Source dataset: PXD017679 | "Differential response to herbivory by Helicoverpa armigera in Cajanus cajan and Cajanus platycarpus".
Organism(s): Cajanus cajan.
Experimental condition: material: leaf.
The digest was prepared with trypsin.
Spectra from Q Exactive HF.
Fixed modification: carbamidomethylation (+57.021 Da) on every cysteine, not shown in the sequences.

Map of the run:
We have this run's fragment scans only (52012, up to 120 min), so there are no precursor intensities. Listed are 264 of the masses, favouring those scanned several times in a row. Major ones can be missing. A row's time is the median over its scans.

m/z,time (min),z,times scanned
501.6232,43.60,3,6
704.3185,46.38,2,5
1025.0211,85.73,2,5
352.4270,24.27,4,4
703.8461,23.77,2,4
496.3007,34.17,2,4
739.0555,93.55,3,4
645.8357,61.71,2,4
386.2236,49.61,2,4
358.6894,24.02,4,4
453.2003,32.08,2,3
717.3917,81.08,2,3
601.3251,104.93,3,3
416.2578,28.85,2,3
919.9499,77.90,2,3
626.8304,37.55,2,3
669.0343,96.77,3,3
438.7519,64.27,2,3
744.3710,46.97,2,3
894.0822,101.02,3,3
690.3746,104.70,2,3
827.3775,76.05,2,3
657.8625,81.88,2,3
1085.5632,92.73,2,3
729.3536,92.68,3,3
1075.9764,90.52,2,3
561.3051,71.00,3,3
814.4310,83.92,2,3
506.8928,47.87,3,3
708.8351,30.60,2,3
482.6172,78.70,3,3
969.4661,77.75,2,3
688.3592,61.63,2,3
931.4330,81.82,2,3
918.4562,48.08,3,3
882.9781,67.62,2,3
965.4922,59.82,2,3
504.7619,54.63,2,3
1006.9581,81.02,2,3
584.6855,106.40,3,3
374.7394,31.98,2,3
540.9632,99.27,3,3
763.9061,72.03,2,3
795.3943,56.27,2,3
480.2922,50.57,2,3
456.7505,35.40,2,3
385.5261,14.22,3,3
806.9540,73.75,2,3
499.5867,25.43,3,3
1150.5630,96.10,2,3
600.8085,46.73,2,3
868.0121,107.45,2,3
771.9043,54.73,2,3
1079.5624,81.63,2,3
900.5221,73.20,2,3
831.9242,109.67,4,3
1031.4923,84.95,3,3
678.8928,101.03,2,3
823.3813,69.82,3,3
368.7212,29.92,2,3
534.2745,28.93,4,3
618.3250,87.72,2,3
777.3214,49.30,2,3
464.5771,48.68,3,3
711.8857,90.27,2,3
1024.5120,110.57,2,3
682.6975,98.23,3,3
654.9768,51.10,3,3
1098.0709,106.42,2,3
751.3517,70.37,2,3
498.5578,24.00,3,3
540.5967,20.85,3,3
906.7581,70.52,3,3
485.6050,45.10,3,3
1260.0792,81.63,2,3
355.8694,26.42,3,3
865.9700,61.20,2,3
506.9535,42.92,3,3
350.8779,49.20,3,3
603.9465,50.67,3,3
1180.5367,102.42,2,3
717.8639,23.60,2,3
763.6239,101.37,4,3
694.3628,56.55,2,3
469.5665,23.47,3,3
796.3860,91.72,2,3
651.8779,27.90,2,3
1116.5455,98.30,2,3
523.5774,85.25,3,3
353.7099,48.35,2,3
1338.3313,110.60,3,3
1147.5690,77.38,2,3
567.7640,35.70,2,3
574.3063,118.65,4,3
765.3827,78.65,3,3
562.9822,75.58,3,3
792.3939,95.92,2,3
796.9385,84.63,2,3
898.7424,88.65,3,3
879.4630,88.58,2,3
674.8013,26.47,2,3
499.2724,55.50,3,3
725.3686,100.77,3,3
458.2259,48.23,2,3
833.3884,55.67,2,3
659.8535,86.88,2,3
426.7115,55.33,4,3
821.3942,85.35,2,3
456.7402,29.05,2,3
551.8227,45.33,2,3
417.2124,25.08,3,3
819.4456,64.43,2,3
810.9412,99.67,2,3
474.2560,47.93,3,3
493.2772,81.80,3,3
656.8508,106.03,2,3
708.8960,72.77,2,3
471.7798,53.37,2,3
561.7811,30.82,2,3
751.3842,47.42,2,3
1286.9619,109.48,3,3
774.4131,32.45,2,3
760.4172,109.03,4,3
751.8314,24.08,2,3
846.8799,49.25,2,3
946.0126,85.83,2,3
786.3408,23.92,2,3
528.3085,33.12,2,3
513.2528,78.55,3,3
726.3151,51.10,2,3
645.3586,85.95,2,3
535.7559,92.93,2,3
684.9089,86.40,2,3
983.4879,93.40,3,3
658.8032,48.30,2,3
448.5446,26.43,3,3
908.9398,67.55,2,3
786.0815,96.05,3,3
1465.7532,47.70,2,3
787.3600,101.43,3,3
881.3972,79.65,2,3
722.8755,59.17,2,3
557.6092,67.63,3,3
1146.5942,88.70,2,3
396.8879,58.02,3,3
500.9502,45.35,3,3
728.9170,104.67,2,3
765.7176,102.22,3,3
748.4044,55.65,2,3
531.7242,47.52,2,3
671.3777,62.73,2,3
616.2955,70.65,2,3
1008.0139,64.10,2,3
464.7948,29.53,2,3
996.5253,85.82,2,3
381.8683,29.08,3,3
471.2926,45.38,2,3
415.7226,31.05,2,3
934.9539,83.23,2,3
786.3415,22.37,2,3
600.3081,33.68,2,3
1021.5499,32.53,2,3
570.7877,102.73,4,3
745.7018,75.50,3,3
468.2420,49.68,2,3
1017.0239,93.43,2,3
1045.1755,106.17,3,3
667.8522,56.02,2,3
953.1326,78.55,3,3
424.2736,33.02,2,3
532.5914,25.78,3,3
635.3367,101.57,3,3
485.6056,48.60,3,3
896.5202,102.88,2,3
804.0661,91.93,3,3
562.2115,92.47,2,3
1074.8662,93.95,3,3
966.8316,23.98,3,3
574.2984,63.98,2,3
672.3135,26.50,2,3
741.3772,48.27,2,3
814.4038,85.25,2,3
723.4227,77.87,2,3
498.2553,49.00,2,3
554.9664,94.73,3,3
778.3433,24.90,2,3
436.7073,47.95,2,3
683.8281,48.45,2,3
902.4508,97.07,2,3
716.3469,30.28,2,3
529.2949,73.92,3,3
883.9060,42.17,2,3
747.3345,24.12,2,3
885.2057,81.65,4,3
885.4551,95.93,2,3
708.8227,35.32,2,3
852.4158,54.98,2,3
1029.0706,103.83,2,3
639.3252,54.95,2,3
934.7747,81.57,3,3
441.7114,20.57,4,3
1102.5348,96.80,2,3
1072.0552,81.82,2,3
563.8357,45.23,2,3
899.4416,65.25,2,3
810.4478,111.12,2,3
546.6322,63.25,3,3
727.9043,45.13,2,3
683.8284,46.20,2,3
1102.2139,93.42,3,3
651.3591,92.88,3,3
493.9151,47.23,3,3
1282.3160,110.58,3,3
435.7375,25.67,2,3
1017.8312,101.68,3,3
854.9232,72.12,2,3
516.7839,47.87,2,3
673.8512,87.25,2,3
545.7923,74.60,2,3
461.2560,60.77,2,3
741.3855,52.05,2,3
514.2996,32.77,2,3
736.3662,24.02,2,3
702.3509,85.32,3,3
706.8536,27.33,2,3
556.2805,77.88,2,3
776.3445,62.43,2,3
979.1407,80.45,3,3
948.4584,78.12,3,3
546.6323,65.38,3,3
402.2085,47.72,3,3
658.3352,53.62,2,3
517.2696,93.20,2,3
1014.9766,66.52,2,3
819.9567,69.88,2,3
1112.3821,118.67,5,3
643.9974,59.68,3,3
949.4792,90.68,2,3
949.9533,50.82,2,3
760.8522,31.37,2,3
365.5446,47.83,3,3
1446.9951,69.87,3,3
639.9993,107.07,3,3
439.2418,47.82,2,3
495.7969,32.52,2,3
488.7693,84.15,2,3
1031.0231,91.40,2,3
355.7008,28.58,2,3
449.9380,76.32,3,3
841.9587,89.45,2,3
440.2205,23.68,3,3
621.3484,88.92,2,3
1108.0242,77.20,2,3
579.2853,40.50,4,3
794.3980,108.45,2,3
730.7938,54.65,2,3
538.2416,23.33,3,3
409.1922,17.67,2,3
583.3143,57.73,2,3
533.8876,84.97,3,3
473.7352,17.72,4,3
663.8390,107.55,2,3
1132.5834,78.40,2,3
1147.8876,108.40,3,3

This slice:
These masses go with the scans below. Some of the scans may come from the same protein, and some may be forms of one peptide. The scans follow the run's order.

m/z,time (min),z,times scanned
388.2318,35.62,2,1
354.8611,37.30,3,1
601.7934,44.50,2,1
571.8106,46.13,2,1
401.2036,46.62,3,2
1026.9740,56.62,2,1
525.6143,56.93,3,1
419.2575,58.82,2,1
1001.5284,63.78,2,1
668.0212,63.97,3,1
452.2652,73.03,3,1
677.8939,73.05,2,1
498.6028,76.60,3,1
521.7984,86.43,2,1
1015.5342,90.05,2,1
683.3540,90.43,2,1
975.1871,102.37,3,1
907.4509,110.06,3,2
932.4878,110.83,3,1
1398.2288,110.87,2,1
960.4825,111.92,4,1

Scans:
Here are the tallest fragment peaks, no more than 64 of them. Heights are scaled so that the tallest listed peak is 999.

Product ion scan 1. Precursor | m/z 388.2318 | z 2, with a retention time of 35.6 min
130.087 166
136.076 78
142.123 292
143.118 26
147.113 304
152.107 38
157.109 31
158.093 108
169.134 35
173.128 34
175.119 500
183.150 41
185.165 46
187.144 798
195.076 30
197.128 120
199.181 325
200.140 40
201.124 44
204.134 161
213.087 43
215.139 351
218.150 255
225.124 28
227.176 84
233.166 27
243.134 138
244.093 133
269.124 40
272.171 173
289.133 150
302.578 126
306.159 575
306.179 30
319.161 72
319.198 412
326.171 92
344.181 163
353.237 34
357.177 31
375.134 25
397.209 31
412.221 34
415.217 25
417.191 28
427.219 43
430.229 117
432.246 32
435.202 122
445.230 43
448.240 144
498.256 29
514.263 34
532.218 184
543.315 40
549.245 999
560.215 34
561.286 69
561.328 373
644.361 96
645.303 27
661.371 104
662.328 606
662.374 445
Putative peptide: ITLETAK, probability 99%
From: V-type proton ATPase catalytic subunit A (KK1_000036, A0A151SGF9)
Interpreted peaks: 187.144 is a2; 662.374 is y6; 319.198 is y3; 561.328 is y5; 215.139 is b2; 147.113 is y1; 218.150 is y2; 130.087 is y1-NH3; 344.181 is internal TLE; 448.240 is y4; 197.128 is b2-H2O; 430.229 is y4-H2O; 644.361 is y6-H2O; 326.171 is internal TLE-H2O; 201.124 is y2-NH3; 445.230 is internal TLET; 200.140 is y2-H2O; 543.315 is y5-H2O; 415.217 is internal LETA

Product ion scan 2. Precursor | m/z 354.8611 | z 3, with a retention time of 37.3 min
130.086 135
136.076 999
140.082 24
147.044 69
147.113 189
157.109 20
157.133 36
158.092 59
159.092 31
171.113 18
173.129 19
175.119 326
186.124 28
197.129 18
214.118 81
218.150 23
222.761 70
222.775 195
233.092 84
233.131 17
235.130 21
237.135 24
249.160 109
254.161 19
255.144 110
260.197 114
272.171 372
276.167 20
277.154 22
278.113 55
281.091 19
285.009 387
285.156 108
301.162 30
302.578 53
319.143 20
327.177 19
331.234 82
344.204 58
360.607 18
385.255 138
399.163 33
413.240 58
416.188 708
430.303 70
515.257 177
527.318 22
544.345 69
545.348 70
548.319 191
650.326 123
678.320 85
Putative peptide: RSGDVYIPR, probability 99%
From: V-type proton ATPase catalytic subunit A (KK1_000036, A0A151SGF9)
Interpreted peaks: 136.076 is immonium Y; 416.188 is b4; 272.171 is y2; 175.119 is y1; 548.319 is y4; 515.257 is b5; 385.255 is y3; 650.326 is a6; 255.144 is y2-NH3; 249.160 is internal YI-CO; 678.320 is b6; 158.092 is y1-NH3; 399.163 is b4-NH3; 301.162 is b3; 277.154 is internal YI; 157.109 is y1-H2O; 254.161 is y2-H2O

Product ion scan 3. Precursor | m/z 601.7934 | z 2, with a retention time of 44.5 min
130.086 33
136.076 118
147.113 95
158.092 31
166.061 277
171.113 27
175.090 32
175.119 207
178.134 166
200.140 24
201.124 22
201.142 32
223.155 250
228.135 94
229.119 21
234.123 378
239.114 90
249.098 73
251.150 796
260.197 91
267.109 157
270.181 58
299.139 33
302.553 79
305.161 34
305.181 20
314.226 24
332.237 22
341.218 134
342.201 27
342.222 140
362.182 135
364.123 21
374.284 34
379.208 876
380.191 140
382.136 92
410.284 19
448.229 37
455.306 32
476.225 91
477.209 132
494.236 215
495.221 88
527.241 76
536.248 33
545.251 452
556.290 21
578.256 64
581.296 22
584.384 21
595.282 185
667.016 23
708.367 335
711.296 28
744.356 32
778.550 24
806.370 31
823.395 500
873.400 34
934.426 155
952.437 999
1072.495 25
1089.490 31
Putative peptide: LHEDLTN[+0.9840]GFR, probability 99%
From: V-type proton ATPase catalytic subunit A (KK1_000036, A0A151SGF9)
Interpreted peaks: 952.437 is y8; 379.208 is y3; 251.150 is b2; 823.395 is y7; 545.251 is y9²⁺; 708.367 is y6; 223.155 is a2; 494.236 is y4; 175.119 is y1; 595.282 is y5; 267.109 is internal HE; 934.426 is y8-H2O; 380.191 is b3; 362.182 is b3-H2O; 477.209 is b4-H2O; 382.136 is internal HED; 476.225 is y4-H2O; 239.114 is internal HE-CO; 495.221 is b4; 249.098 is internal HE-H2O; 578.256 is y5-NH3; 305.161 is y2-NH3; 536.248 is y9-H2O²⁺; 158.092 is y1-NH3; 1089.490 is y9; 806.370 is b7-H2O; 201.124 is internal DL-CO; 229.119 is internal DL; 364.123 is internal HED-H2O

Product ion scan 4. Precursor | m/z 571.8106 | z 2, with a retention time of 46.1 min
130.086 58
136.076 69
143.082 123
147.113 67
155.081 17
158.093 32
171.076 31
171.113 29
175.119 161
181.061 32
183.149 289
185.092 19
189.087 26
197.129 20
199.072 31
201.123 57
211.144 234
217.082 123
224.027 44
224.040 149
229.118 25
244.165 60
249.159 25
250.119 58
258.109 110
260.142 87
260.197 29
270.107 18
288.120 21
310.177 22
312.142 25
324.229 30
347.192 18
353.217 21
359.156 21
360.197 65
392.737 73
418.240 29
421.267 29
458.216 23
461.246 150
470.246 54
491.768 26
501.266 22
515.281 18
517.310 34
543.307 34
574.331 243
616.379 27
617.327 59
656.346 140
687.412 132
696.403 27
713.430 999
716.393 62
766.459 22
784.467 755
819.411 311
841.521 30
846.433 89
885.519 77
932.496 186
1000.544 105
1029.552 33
Putative peptide: AADTPLLTGQR, probability 99%
From: V-type proton ATPase catalytic subunit A (KK1_000036, A0A151SGF9)
Interpreted peaks: 784.467 is y7; 574.331 is y5; 175.119 is y1; 461.246 is y4; 687.412 is y6; 143.082 is b2; 258.109 is b3; 1000.544 is y9; 885.519 is y8; 392.737 is y7²⁺; 360.197 is y3; 158.093 is y1-NH3; 324.229 is internal PLL; 491.768 is y9-H2O²⁺; 766.459 is y7-H2O; 359.156 is b4; 288.120 is internal ADT; 270.107 is internal ADT-H2O

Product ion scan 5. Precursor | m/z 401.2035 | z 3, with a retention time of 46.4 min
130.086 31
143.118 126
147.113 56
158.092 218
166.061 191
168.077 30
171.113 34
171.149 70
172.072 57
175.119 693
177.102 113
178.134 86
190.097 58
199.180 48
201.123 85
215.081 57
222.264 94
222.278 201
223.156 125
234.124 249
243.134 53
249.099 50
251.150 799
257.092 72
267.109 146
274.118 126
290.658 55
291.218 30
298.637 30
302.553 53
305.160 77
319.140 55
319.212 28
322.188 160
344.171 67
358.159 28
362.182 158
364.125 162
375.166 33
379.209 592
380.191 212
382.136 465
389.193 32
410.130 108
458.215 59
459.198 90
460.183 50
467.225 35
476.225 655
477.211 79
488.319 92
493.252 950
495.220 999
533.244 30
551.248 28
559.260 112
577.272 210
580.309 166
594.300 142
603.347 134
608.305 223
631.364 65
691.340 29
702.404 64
Against scan 3, this peptide measures about 0.98 Da lighter. The peaks in common include that scan's b2, b3, b4, y1 and y3. Moved by the same mass: scan 3's y4 to 493.252, y5 to 594.300.
Putative peptide: LHEDLTNGFR, probability 99%
From: V-type proton ATPase catalytic subunit A (KK1_000036, A0A151SGF9)
Interpreted peaks: 495.220 is b4; 493.252 is y4; 251.150 is b2; 175.119 is y1; 476.225 is y8²⁺; 379.209 is y3; 382.136 is internal HED; 608.305 is b5; 158.092 is y1-NH3; 380.191 is b3; 577.272 is y5-NH3; 580.309 is a5; 364.125 is internal HED-H2O; 322.188 is y2; 362.182 is b3-H2O; 267.109 is internal HE; 594.300 is y5; 223.156 is a2; 477.211 is b4-H2O; 305.160 is y2-NH3; 172.072 is internal NG; 319.140 is internal NGF; 249.099 is internal HE-H2O; 467.225 is y8-H2O²⁺; 691.340 is b6-H2O; 358.159 is internal EDL

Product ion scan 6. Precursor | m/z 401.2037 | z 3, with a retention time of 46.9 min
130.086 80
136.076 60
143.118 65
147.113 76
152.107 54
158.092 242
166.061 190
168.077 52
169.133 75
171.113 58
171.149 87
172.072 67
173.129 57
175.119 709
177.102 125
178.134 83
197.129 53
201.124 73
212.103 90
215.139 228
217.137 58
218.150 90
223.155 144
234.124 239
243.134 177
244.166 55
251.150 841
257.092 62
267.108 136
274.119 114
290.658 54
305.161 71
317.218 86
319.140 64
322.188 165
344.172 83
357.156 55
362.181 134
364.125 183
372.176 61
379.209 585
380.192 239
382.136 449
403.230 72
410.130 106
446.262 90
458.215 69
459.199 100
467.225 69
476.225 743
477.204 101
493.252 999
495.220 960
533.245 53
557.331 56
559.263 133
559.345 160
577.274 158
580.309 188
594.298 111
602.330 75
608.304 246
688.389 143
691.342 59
Same precursor as scan 5. Shared peaks include that scan's b4, b5, y1, y2, y3, y4, y5 and y8²⁺.
Putative peptide: LHEDLTNGFR, probability 99%
From: V-type proton ATPase catalytic subunit A (KK1_000036, A0A151SGF9)
Interpreted peaks: 493.252 is y4; 495.220 is b4; 251.150 is b2; 476.225 is y8²⁺; 175.119 is y1; 379.209 is y3; 382.136 is internal HED; 608.304 is b5; 158.092 is y1-NH3; 380.192 is b3; 215.139 is internal LT; 580.309 is a5; 364.125 is internal HED-H2O; 322.188 is y2; 577.274 is y5-NH3; 223.155 is a2; 267.108 is internal HE; 362.181 is b3-H2O; 594.298 is y5; 305.161 is y2-NH3; 467.225 is y8-H2O²⁺; 172.072 is internal NG; 319.140 is internal NGF; 691.342 is b6-H2O; 197.129 is internal LT-H2O

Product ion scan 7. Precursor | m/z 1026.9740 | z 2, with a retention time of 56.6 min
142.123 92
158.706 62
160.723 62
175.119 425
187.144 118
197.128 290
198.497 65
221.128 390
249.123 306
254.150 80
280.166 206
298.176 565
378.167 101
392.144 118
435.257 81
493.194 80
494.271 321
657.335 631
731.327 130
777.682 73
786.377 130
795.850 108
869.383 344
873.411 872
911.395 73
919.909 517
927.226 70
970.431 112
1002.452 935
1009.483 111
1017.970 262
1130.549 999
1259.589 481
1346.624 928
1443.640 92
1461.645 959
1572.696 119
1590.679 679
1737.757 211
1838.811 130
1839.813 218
Putative peptide: LTTFEDSEKESEYGYVR, probability 99%
From: V-type proton ATPase catalytic subunit A (KK1_000036, A0A151SGF9)
Interpreted peaks: 1130.549 is y9; 1461.645 is y12; 1002.452 is y8; 1346.624 is y11; 873.411 is y7; 1590.679 is y13; 657.335 is y5; 298.176 is b3-H2O; 919.909 is y15²⁺; 1259.589 is y10; 175.119 is y1; 221.128 is internal TF-CO; 869.383 is y14²⁺; 494.271 is y4; 249.123 is internal TF; 197.128 is b2-H2O; 1017.970 is prec-H2O²⁺; 1839.813 is y15 isotope; 1737.757 is y14; 731.327 is y12²⁺; 786.377 is y6; 1838.811 is y15; 187.144 is a2; 392.144 is internal FED; 970.431 is y16²⁺; 795.850 is y13²⁺; 378.167 is internal TFE; 1443.640 is y12-H2O; 493.194 is internal TFED; 911.395 is y15-NH3²⁺

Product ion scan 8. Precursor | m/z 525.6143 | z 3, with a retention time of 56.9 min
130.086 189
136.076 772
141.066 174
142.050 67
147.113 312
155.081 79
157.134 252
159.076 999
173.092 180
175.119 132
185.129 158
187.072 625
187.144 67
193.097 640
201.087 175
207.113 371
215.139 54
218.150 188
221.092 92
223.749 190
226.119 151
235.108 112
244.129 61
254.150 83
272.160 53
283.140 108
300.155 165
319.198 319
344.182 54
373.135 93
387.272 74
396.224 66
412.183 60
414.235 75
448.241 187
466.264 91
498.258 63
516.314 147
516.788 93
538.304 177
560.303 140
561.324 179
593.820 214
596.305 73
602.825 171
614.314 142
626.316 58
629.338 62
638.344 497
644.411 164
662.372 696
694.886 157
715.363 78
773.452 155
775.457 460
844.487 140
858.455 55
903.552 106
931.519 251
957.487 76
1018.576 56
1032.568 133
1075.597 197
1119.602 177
Against scan 1, this peptide measures about 799.37 Da heavier. Recurring here: that scan's y1, y2, y3, y4, y5 and y6.
Putative peptide: DALAEGDKITLETAK, probability 99%
From: V-type proton ATPase catalytic subunit A (KK1_000036, A0A151SGF9)
Interpreted peaks: 159.076 is a2; 662.372 is y6; 187.072 is b2; 638.344 is y12²⁺; 775.457 is y7; 319.198 is y3; 147.113 is y1; 157.134 is internal AL-CO; 593.820 is y11-H2O²⁺; 1075.597 is y10; 130.086 is y1-NH3; 218.150 is y2; 448.241 is y4; 173.092 is internal TA; 561.324 is y5; 538.304 is y10²⁺; 201.087 is internal AE; 602.825 is y11²⁺; 300.155 is b3; 185.129 is internal AL; 694.886 is y13²⁺; 903.552 is y8; 373.135 is internal AEGD; 155.081 is internal TA-H2O; 414.235 is internal GDKI; 187.144 is internal IT-CO; 629.338 is y12-H2O²⁺; 244.129 is internal DK; 1018.576 is y9; 215.139 is internal IT; 344.182 is internal TLE; 272.160 is a3
Probably co-isolated: GYSFSTSAEKEIVR [z=3] - 175.119 is y1; 221.092 is b2; 387.272 is y3; 516.314 is y4; 644.411 is y5; 773.452 is y6; 844.487 is y7; 931.519 is y8; 1032.568 is y9; 1119.602 is y10

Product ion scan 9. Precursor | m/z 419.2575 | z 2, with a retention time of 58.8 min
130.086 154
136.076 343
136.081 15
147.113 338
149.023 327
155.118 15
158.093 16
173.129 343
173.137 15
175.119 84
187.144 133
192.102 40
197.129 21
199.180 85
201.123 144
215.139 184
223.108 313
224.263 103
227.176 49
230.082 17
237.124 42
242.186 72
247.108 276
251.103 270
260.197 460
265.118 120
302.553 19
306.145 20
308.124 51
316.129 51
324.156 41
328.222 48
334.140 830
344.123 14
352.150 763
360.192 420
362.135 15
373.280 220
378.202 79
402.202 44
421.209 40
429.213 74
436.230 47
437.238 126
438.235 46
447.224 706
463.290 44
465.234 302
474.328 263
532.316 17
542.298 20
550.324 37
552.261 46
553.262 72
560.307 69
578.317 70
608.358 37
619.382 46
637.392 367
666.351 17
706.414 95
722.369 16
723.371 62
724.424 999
Putative peptide: ISYTLIK, probability 99%
From: V-type proton ATPase catalytic subunit A (KK1_000036, A0A151SGF9)
Interpreted peaks: 724.424 is y6; 334.140 is internal SYT-H2O; 352.150 is internal SYT; 447.224 is b4-H2O; 260.197 is y2; 360.192 is internal YTL-H2O; 637.392 is y5; 136.076 is immonium Y; 173.129 is a2; 147.113 is y1; 223.108 is internal SY-CO; 465.234 is b4; 247.108 is internal YT-H2O; 251.103 is internal SY; 474.328 is y4; 373.280 is y3; 215.139 is internal TL; 130.086 is y1-NH3; 201.123 is b2; 187.144 is internal TL-CO; 437.238 is a4; 265.118 is internal YT; 706.414 is y6-H2O; 199.180 is internal LI-CO; 378.202 is internal YTL; 242.186 is y2-H2O; 578.317 is b5; 560.307 is b5-H2O; 227.176 is internal LI; 328.222 is internal TLI; 619.382 is y5-H2O; 237.124 is internal YT-CO; 550.324 is a5; 197.129 is internal TL-H2O

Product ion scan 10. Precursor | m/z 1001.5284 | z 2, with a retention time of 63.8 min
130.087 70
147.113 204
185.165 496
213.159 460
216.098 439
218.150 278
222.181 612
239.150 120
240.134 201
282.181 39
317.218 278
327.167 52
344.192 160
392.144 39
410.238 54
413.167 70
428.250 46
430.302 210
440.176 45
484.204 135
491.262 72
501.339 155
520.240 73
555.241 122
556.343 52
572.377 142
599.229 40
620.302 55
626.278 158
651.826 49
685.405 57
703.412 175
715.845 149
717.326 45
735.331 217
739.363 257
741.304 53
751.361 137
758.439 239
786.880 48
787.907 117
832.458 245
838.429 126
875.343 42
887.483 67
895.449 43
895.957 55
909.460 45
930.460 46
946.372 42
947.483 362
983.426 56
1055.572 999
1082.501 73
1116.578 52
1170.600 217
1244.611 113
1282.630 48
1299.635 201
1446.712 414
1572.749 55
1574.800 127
Putative peptide: LVSQKFEDPAEGEAALVAK, probability 99%
From: V-type proton ATPase catalytic subunit A (KK1_000036, A0A151SGF9)
Interpreted peaks: 1055.572 is y11; 185.165 is a2; 213.159 is b2; 216.098 is internal SQ; 1446.712 is y14; 947.483 is b8; 218.150 is y2; 317.218 is y3; 832.458 is b7; 758.439 is y8; 1170.600 is y12; 430.302 is y4; 147.113 is y1; 1299.635 is y13; 703.412 is b6; 344.192 is internal SQK; 501.339 is y5; 715.845 is b13²⁺; 572.377 is y6; 751.361 is b14²⁺; 484.204 is internal PAEGE; 1574.800 is y15; 555.241 is internal PAEGEA; 787.907 is y15²⁺; 1244.611 is b11; 520.240 is internal KFED; 491.262 is internal SQKF; 130.087 is y1-NH3; 413.167 is internal EDPA; 887.483 is y9; 685.405 is b6-H2O; 1572.749 is b15; 895.957 is y17²⁺ isotope; 410.238 is b4-H2O; 556.343 is b5; 786.880 is b15²⁺; 930.460 is b8-NH3; 428.250 is b4; 895.449 is y17²⁺; 392.144 is internal FED; 282.181 is b3-H2O

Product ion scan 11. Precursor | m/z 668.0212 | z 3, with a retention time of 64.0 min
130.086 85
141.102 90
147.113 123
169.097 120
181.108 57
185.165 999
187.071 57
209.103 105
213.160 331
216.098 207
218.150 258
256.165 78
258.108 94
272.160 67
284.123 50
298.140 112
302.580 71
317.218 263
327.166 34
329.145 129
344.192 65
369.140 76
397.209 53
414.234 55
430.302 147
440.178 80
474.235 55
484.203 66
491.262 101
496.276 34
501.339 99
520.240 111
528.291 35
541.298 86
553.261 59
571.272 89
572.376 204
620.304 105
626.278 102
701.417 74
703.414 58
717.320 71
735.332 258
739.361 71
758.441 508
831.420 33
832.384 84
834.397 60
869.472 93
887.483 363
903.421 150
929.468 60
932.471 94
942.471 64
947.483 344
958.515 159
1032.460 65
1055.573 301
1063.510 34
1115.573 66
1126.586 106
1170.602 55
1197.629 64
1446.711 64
Same neutral mass as scan 10, at another charge and at about the same time. The peaks in common include that scan's y4, y5, y6, y8, y9, y11, y12 and y14.
Putative peptide: LVSQKFEDPAEGEAALVAK, probability 99%
From: V-type proton ATPase catalytic subunit A (KK1_000036, A0A151SGF9)
Interpreted peaks: 185.165 is a2; 758.441 is y8; 887.483 is y9; 947.483 is b8; 213.160 is b2; 1055.573 is y11; 317.218 is y3; 218.150 is y2; 216.098 is internal SQ; 572.376 is y6; 958.515 is y10; 430.302 is y4; 329.145 is internal GEAA; 147.113 is y1; 169.097 is internal PA; 298.140 is internal PAE; 520.240 is internal KFED; 491.262 is internal SQKF; 501.339 is y5; 258.108 is internal AEG; 869.472 is y9-H2O; 141.102 is internal PA-CO; 130.086 is y1-NH3; 256.165 is internal AAL; 701.417 is y7; 484.203 is internal PAEGE; 1115.573 is b10; 344.192 is internal SQK; 1446.711 is y14; 929.468 is b8-H2O; 703.414 is b6; 187.071 is internal EG; 1170.602 is y12; 284.123 is internal DPA; 528.291 is y11²⁺

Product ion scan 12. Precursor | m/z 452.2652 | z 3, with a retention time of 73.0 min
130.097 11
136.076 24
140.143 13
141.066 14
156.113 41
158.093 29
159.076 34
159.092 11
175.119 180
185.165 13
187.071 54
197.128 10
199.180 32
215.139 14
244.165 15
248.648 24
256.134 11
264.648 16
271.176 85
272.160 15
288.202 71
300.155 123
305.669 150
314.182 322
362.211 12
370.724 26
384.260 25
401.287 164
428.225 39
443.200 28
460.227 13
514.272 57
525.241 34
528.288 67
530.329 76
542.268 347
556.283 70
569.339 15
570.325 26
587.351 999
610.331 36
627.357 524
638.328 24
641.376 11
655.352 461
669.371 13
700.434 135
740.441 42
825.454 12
Putative peptide: VGRDNLIGEIIR, probability 99%
From: V-type proton ATPase catalytic subunit A (KK1_000036, A0A151SGF9)
Interpreted peaks: 587.351 is y5; 627.357 is a6; 655.352 is b6; 542.268 is b5; 175.119 is y1; 401.287 is y3; 700.434 is y6; 300.155 is internal IGE; 271.176 is y2-NH3; 530.329 is y4; 288.202 is y2; 514.272 is a5; 187.071 is internal GE; 428.225 is b4; 159.076 is internal GE-CO; 525.241 is b5-NH3; 158.093 is y1-NH3; 443.200 is internal GRDN; 570.325 is y5-NH3; 384.260 is y3-NH3; 638.328 is b6-NH3; 569.339 is y5-H2O; 825.454 is b8

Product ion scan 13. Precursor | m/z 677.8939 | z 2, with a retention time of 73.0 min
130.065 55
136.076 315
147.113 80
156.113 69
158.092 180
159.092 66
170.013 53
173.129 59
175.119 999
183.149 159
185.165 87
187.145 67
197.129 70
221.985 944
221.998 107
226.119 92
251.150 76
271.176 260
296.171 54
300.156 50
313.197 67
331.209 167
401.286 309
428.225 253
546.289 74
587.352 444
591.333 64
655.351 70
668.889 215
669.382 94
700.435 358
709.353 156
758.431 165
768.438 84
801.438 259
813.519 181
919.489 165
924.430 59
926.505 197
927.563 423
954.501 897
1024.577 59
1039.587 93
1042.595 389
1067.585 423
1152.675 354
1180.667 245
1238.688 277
Same neutral mass as scan 12, in a different charge state and at about the same time. Shared peaks include scan 12's b4, b6, y1, y3, y5 and y6.
Putative peptide: VGRDNLIGEIIR, probability 99%
From: V-type proton ATPase catalytic subunit A (KK1_000036, A0A151SGF9)
Interpreted peaks: 175.119 is y1; 954.501 is b9; 587.352 is y5; 1067.585 is b10; 927.563 is y8; 1042.595 is y9; 700.435 is y6; 1152.675 is a11; 401.286 is y3; 1238.688 is y11-NH3; 271.176 is y2-NH3; 428.225 is b4; 1180.667 is b11; 668.889 is prec-H2O²⁺; 926.505 is a9; 813.519 is y7; 158.092 is y1-NH3; 669.382 is prec-NH3²⁺; 1039.587 is a10; 768.438 is b7; 655.351 is b6; 313.197 is b3; 591.333 is y10-NH3²⁺; 1024.577 is y9-H2O; 296.171 is b3-NH3; 300.156 is internal IGE

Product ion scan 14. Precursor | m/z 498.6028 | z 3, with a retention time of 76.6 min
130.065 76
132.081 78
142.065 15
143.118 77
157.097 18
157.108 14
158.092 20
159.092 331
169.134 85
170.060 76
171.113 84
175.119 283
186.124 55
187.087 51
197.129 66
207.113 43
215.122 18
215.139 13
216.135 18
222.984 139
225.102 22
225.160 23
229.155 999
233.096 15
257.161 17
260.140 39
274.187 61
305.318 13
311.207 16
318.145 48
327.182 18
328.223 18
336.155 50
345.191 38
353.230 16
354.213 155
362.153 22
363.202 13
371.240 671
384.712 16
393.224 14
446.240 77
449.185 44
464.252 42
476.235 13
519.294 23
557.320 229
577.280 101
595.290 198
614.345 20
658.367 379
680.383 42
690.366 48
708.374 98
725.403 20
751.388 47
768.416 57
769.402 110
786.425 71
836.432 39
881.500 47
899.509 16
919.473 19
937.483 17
Putative peptide: KSFTMLQTWPVR, probability 99%
From: V-type proton ATPase catalytic subunit A (KK1_000036, A0A151SGF9)
Interpreted peaks: 371.240 is y3; 658.367 is y5; 159.092 is immonium W; 175.119 is y1; 557.320 is y4; 595.290 is b5; 354.213 is y3-NH3; 769.402 is y6-NH3; 577.280 is b5-H2O; 708.374 is b6; 169.134 is internal PV-CO; 446.240 is b4-H2O; 786.425 is y6; 197.129 is internal PV; 274.187 is y2; 768.416 is y6-H2O; 186.124 is y3²⁺; 336.155 is internal SFT; 318.145 is internal SFT-H2O; 690.366 is b6-H2O; 881.500 is y7-H2O; 680.383 is a6; 464.252 is b4; 836.432 is b7; 345.191 is b3-H2O; 158.092 is y1-NH3; 919.473 is b8-H2O; 216.135 is b2; 257.161 is y2-NH3; 937.483 is b8; 384.712 is y6-H2O²⁺; 353.230 is y3-H2O; 899.509 is y7; 233.096 is internal TM; 157.108 is y1-H2O; 363.202 is b3

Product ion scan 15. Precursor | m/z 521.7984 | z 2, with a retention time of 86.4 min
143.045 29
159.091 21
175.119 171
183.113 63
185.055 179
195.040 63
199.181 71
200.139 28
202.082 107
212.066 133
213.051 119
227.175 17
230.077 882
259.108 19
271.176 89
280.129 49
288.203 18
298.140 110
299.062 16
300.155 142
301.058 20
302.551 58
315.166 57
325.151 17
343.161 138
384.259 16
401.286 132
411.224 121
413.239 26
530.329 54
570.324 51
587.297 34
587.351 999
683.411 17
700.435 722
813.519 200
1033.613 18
Compared with scan 13, the neutral mass is about 312.19 Da lighter. The peaks in common include that scan's y1, y3, y5, y6 and y7. Moved by the same mass: that scan's b6 to 343.161 (b3 here).
Putative peptide: DNLIGEIIR, probability 99%
From: V-type proton ATPase catalytic subunit A (KK1_000036, A0A151SGF9)
Interpreted peaks: 587.351 is y5; 230.077 is b2; 700.435 is y6; 813.519 is y7; 175.119 is y1; 300.155 is internal IGE; 343.161 is b3; 212.066 is b2-H2O; 401.286 is y3; 213.051 is b2-NH3; 202.082 is a2; 271.176 is y2-NH3; 199.181 is internal LI-CO; 315.166 is a3; 530.329 is y4; 570.324 is y5-NH3; 413.239 is internal LIGE; 288.203 is y2; 227.175 is internal LI; 325.151 is b3-H2O; 683.411 is y6-NH3; 384.259 is y3-NH3

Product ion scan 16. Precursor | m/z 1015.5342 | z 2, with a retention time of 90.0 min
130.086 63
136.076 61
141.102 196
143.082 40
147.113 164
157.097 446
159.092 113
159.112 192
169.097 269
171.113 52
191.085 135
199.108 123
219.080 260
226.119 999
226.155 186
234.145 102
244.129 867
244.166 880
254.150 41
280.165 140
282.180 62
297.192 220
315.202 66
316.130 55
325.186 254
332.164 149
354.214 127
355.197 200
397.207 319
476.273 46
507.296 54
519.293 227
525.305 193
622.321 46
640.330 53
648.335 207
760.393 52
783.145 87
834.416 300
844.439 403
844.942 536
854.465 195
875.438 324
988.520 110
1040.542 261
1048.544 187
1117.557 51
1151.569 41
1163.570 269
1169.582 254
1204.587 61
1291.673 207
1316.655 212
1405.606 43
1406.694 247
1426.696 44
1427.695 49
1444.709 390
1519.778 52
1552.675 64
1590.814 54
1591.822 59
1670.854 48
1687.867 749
Putative peptide: GVSVPALDKDTLWEFQPK, probability 99%
From: V-type proton ATPase catalytic subunit A (KK1_000036, A0A151SGF9)
Interpreted peaks: 226.119 is b3-H2O; 244.166 is y2; 244.129 is b3; 1687.867 is y14; 844.942 is y14²⁺ isotope; 157.097 is b2; 844.439 is y14²⁺; 397.207 is internal PALD; 834.416 is y6; 169.097 is internal PA; 1163.570 is y9; 325.186 is b4-H2O; 1406.694 is y11; 519.293 is y4; 648.335 is y5; 1291.673 is y10; 355.197 is y3-NH3; 141.102 is internal PA-CO; 525.305 is internal PALDK; 1048.544 is y8; 226.155 is y2-H2O; 147.113 is y1; 354.214 is y3-H2O; 159.092 is immonium W; 130.086 is y1-NH3; 282.180 is internal PAL; 1591.822 is y13 isotope; 316.130 is internal WE; 1590.814 is y13; 640.330 is internal PALDKD; 1519.778 is y12; 760.393 is y12²⁺; 1670.854 is y14-NH3

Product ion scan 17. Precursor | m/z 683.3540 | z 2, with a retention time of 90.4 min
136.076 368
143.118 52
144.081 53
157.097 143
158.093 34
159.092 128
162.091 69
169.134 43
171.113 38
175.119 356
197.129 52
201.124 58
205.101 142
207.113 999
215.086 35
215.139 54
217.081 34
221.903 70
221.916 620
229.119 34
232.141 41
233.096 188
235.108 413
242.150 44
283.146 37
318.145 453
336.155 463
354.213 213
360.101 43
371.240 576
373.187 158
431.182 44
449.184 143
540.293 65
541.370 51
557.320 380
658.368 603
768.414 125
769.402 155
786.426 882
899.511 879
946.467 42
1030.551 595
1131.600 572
Compared with scan 14, the neutral mass is about 128.09 Da lighter. Recurring here: scan 14's y1, y3, y4, y5, y6 and y7. Moved by the same mass: scan 14's b3 to 235.108 (b2 here), b4 to 336.155 (b3 here).
Putative peptide: SFTMLQTWPVR, probability 99%
From: V-type proton ATPase catalytic subunit A (KK1_000036, A0A151SGF9)
Interpreted peaks: 207.113 is a2; 786.426 is y6; 899.511 is y7; 658.368 is y5; 1030.551 is y8; 371.240 is y3; 1131.600 is y9; 336.155 is b3; 318.145 is b3-H2O; 235.108 is b2; 557.320 is y4; 175.119 is y1; 354.213 is y3-NH3; 233.096 is internal TM; 373.187 is internal MLQ; 769.402 is y6-NH3; 449.184 is b4-H2O; 205.101 is internal TM-CO; 159.092 is immonium W; 768.414 is y6-H2O; 540.293 is y4-NH3; 197.129 is internal PV; 242.150 is internal LQ; 169.134 is internal PV-CO; 215.086 is internal TM-H2O; 158.093 is y1-NH3

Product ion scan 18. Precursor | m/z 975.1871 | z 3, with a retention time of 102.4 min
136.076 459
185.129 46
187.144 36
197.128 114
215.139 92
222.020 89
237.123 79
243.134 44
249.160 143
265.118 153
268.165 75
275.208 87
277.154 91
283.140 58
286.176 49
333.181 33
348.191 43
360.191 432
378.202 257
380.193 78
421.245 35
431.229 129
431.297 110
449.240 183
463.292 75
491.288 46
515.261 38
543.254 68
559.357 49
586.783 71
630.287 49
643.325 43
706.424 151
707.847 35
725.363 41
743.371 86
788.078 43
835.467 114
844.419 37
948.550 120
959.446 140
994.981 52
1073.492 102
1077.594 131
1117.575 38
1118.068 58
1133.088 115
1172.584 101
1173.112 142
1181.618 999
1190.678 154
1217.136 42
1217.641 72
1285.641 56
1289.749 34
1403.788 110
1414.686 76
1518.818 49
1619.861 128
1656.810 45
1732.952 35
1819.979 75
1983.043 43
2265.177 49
Putative peptide: ITYIAPPGQYSITDNVLELEFQGVKK, probability 99%
From: V-type proton ATPase catalytic subunit A (KK1_000036, A0A151SGF9)
Interpreted peaks: 1181.618 is y21²⁺; 136.076 is immonium Y; 360.191 is b3-H2O; 378.202 is b3; 449.240 is internal TYIA; 1190.678 is y10; 265.118 is internal TY; 706.424 is y6; 249.160 is internal YI-CO; 1173.112 is y21-NH3²⁺; 1077.594 is y9; 1619.861 is y14; 948.550 is y8; 1133.088 is y20²⁺; 835.467 is y7; 197.128 is b2-H2O; 431.297 is y4; 1403.788 is y12; 215.139 is b2; 277.154 is internal YI; 275.208 is y2; 237.123 is internal TY-CO; 380.193 is internal PPGQ; 1819.979 is y16; 463.292 is a4; 1217.641 is y22²⁺ isotope; 543.254 is internal PPGQY; 283.140 is internal PGQ; 630.287 is internal PPGQYS; 559.357 is y5; 1518.818 is y13; 2265.177 is y20; 185.129 is internal IA; 491.288 is b4; 243.134 is internal LE; 1983.043 is y17; 348.191 is internal YIA; 1217.136 is y22²⁺; 187.144 is a2; 1732.952 is y15; 1289.749 is y11

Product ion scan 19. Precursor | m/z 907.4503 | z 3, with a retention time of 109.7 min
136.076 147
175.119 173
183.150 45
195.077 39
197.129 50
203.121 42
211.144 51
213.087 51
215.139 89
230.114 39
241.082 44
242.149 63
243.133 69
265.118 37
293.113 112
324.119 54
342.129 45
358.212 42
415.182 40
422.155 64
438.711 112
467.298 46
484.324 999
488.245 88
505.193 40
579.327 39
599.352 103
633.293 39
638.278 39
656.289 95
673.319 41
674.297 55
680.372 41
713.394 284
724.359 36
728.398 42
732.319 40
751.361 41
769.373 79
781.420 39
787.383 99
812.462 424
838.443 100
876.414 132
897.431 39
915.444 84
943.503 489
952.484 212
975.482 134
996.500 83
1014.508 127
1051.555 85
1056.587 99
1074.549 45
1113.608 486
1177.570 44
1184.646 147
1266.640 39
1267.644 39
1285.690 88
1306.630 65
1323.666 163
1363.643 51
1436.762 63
Putative peptide: LEGDSATIQVYEETAGLMVNDPVLR, probability 99%
From: V-type proton ATPase catalytic subunit A (KK1_000036, A0A151SGF9)
Interpreted peaks: 484.324 is y4; 943.503 is y8; 1113.608 is y10; 812.462 is y7; 713.394 is y6; 175.119 is y1; 1184.646 is y11; 136.076 is immonium Y; 1014.508 is b10; 293.113 is internal YE; 599.352 is y5; 1056.587 is y9; 787.383 is b8; 656.289 is b7-H2O; 215.139 is a2; 1285.690 is y12; 915.444 is b9; 996.500 is b10-H2O; 769.373 is b8-H2O; 243.133 is b2; 422.155 is internal YEE; 242.149 is internal IQ; 674.297 is b7; 213.087 is internal DP; 197.129 is internal PV; 467.298 is y4-NH3; 1074.549 is y19²⁺; 1177.570 is b11; 415.182 is b4; 230.114 is internal TAG; 897.431 is b9-H2O; 265.118 is internal YE-CO

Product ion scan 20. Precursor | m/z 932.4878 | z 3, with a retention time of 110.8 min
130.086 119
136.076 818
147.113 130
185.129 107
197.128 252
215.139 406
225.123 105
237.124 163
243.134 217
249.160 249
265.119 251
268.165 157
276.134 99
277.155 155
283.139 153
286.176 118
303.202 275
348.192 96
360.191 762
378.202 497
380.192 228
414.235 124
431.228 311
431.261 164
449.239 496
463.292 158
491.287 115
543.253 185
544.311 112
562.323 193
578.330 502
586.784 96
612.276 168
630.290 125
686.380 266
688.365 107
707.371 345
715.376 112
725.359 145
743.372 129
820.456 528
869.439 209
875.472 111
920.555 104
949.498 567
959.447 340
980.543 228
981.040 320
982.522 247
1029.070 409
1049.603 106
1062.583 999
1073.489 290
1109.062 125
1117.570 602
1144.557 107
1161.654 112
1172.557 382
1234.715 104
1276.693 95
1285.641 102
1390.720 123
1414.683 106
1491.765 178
Relative to scan 18, the neutral mass is about 128.10 Da lighter. Shared peaks include that scan's b2, b3 and b4. Shifted by that mass: scan 18's y2 to 147.113 (y1 here), y4 to 303.202 (y3 here), y5 to 431.261 (y4 here), y6 to 578.330 (y5 here), y7 to 707.371 (y6 here).
Putative peptide: ITYIAPPGQYSITDNVLELEFQGVK, probability 99%
From: V-type proton ATPase catalytic subunit A (KK1_000036, A0A151SGF9)
Interpreted peaks: 1062.583 is y9; 136.076 is immonium Y; 360.191 is b3-H2O; 1117.570 is y20²⁺; 949.498 is y8; 820.456 is y7; 578.330 is y5; 378.202 is b3; 449.239 is internal TYIA; 215.139 is b2; 707.371 is y6; 303.202 is y3; 197.128 is b2-H2O; 265.119 is internal TY; 249.160 is internal YI-CO; 380.192 is internal PPGQ; 243.134 is internal LE; 562.323 is b5; 543.253 is internal PPGQY; 1491.765 is y13; 431.261 is y4; 237.124 is internal TY-CO; 463.292 is a4; 277.155 is internal YI; 283.139 is internal PGQ; 147.113 is y1; 1109.062 is y20-NH3²⁺; 630.290 is internal PPGQYS; 414.235 is y4-NH3; 1390.720 is y12; 130.086 is y1-NH3; 286.176 is y3-NH3; 491.287 is b4; 1161.654 is y10; 544.311 is b5-H2O; 185.129 is internal IA; 225.123 is internal LE-H2O; 276.134 is internal FQ; 348.192 is internal YIA

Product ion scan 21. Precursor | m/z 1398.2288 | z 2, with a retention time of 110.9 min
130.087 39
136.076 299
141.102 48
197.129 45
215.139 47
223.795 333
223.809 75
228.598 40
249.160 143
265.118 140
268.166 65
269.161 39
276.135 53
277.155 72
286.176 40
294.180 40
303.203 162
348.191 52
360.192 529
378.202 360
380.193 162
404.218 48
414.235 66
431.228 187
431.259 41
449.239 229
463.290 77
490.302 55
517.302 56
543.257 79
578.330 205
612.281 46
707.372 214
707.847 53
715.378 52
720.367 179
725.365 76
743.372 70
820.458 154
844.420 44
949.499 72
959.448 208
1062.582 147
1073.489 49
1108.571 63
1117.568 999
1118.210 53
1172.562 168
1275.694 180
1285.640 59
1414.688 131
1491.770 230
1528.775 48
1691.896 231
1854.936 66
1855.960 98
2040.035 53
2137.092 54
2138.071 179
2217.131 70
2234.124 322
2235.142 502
Same neutral mass as scan 20, in a different charge state and at about the same time. Shared peaks include that scan's y4, y5, y6, y7, y8, y9, y13 and y20²⁺.
Putative peptide: ITYIAPPGQYSITDNVLELEFQGVK, probability 95%
From: V-type proton ATPase catalytic subunit A (KK1_000036, A0A151SGF9)
Interpreted peaks: 1117.568 is y20²⁺; 360.192 is b3-H2O; 2235.142 is y20 isotope; 378.202 is b3; 2234.124 is y20; 136.076 is immonium Y; 1691.896 is y15; 1491.770 is y13; 449.239 is internal TYIA; 707.372 is y6; 578.330 is y5; 1275.694 is y11; 380.193 is internal PPGQ; 303.203 is y3; 820.458 is y7; 1062.582 is y9; 249.160 is internal YI-CO; 265.118 is internal TY; 543.257 is internal PPGQY; 949.499 is y8; 277.155 is internal YI; 1854.936 is y16; 414.235 is y4-NH3; 1108.571 is y20-H2O²⁺; 2137.092 is y19; 2040.035 is y18; 276.135 is internal FQ; 348.191 is internal YIA; 215.139 is b2; 197.129 is b2-H2O; 431.259 is y4; 286.176 is y3-NH3; 130.087 is y1-NH3

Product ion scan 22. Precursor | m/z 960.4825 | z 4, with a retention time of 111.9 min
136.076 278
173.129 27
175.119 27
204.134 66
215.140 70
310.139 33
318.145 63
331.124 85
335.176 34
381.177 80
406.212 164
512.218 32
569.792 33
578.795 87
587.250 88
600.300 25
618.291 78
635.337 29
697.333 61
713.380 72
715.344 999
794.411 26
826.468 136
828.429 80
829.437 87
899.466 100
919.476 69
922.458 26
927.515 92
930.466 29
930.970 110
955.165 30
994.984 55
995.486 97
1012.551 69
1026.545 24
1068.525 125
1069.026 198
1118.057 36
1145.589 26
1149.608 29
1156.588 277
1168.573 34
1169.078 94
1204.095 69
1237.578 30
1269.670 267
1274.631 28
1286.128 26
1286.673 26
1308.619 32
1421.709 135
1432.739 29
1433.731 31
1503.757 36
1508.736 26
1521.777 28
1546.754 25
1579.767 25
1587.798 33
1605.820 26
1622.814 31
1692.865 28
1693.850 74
Putative peptide: none found

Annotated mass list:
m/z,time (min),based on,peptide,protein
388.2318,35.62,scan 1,ITLETAK,V-type proton ATPase catalytic subunit A (A0A151SGF9)
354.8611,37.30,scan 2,RSGDVYIPR,V-type proton ATPase catalytic subunit A (A0A151SGF9)
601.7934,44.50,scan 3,LHEDLTN[+0.9840]GFR,V-type proton ATPase catalytic subunit A (A0A151SGF9)
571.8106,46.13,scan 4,AADTPLLTGQR,V-type proton ATPase catalytic subunit A (A0A151SGF9)
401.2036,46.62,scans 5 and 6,LHEDLTNGFR,V-type proton ATPase catalytic subunit A (A0A151SGF9)
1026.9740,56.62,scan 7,LTTFEDSEKESEYGYVR,V-type proton ATPase catalytic subunit A (A0A151SGF9)
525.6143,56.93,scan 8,DALAEGDKITLETAK,V-type proton ATPase catalytic subunit A (A0A151SGF9)
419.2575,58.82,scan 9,ISYTLIK,V-type proton ATPase catalytic subunit A (A0A151SGF9)
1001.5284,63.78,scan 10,LVSQKFEDPAEGEAALVAK,V-type proton ATPase catalytic subunit A (A0A151SGF9)
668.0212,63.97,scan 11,LVSQKFEDPAEGEAALVAK,V-type proton ATPase catalytic subunit A (A0A151SGF9)
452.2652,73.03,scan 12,VGRDNLIGEIIR,V-type proton ATPase catalytic subunit A (A0A151SGF9)
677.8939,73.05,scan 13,VGRDNLIGEIIR,V-type proton ATPase catalytic subunit A (A0A151SGF9)
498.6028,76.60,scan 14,KSFTMLQTWPVR,V-type proton ATPase catalytic subunit A (A0A151SGF9)
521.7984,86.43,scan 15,DNLIGEIIR,V-type proton ATPase catalytic subunit A (A0A151SGF9)
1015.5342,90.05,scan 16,GVSVPALDKDTLWEFQPK,V-type proton ATPase catalytic subunit A (A0A151SGF9)
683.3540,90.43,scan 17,SFTMLQTWPVR,V-type proton ATPase catalytic subunit A (A0A151SGF9)
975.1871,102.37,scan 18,ITYIAPPGQYSITDNVLELEFQGVKK,V-type proton ATPase catalytic subunit A (A0A151SGF9)
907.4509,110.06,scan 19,LEGDSATIQVYEETAGLMVNDPVLR,V-type proton ATPase catalytic subunit A (A0A151SGF9)
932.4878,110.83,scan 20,ITYIAPPGQYSITDNVLELEFQGVK,V-type proton ATPase catalytic subunit A (A0A151SGF9)
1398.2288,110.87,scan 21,ITYIAPPGQYSITDNVLELEFQGVK,V-type proton ATPase catalytic subunit A (A0A151SGF9)
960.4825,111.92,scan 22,unknown,-

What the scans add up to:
- Scans 1, 2, 3, 4, 5, 6, 7, 8, 9, 10, 11, 12, 13, 14, 15, 16, 17, 18, 19, 20 and 21: 16 peptides of V-type proton ATPase catalytic subunit A (KK1_000036, A0A151SGF9). These scans cover residues 9-25, 48-84, 115-141, 178-214, 224-234, 502-516, 569-575, 585-603 and 607-616 of its 623 residues.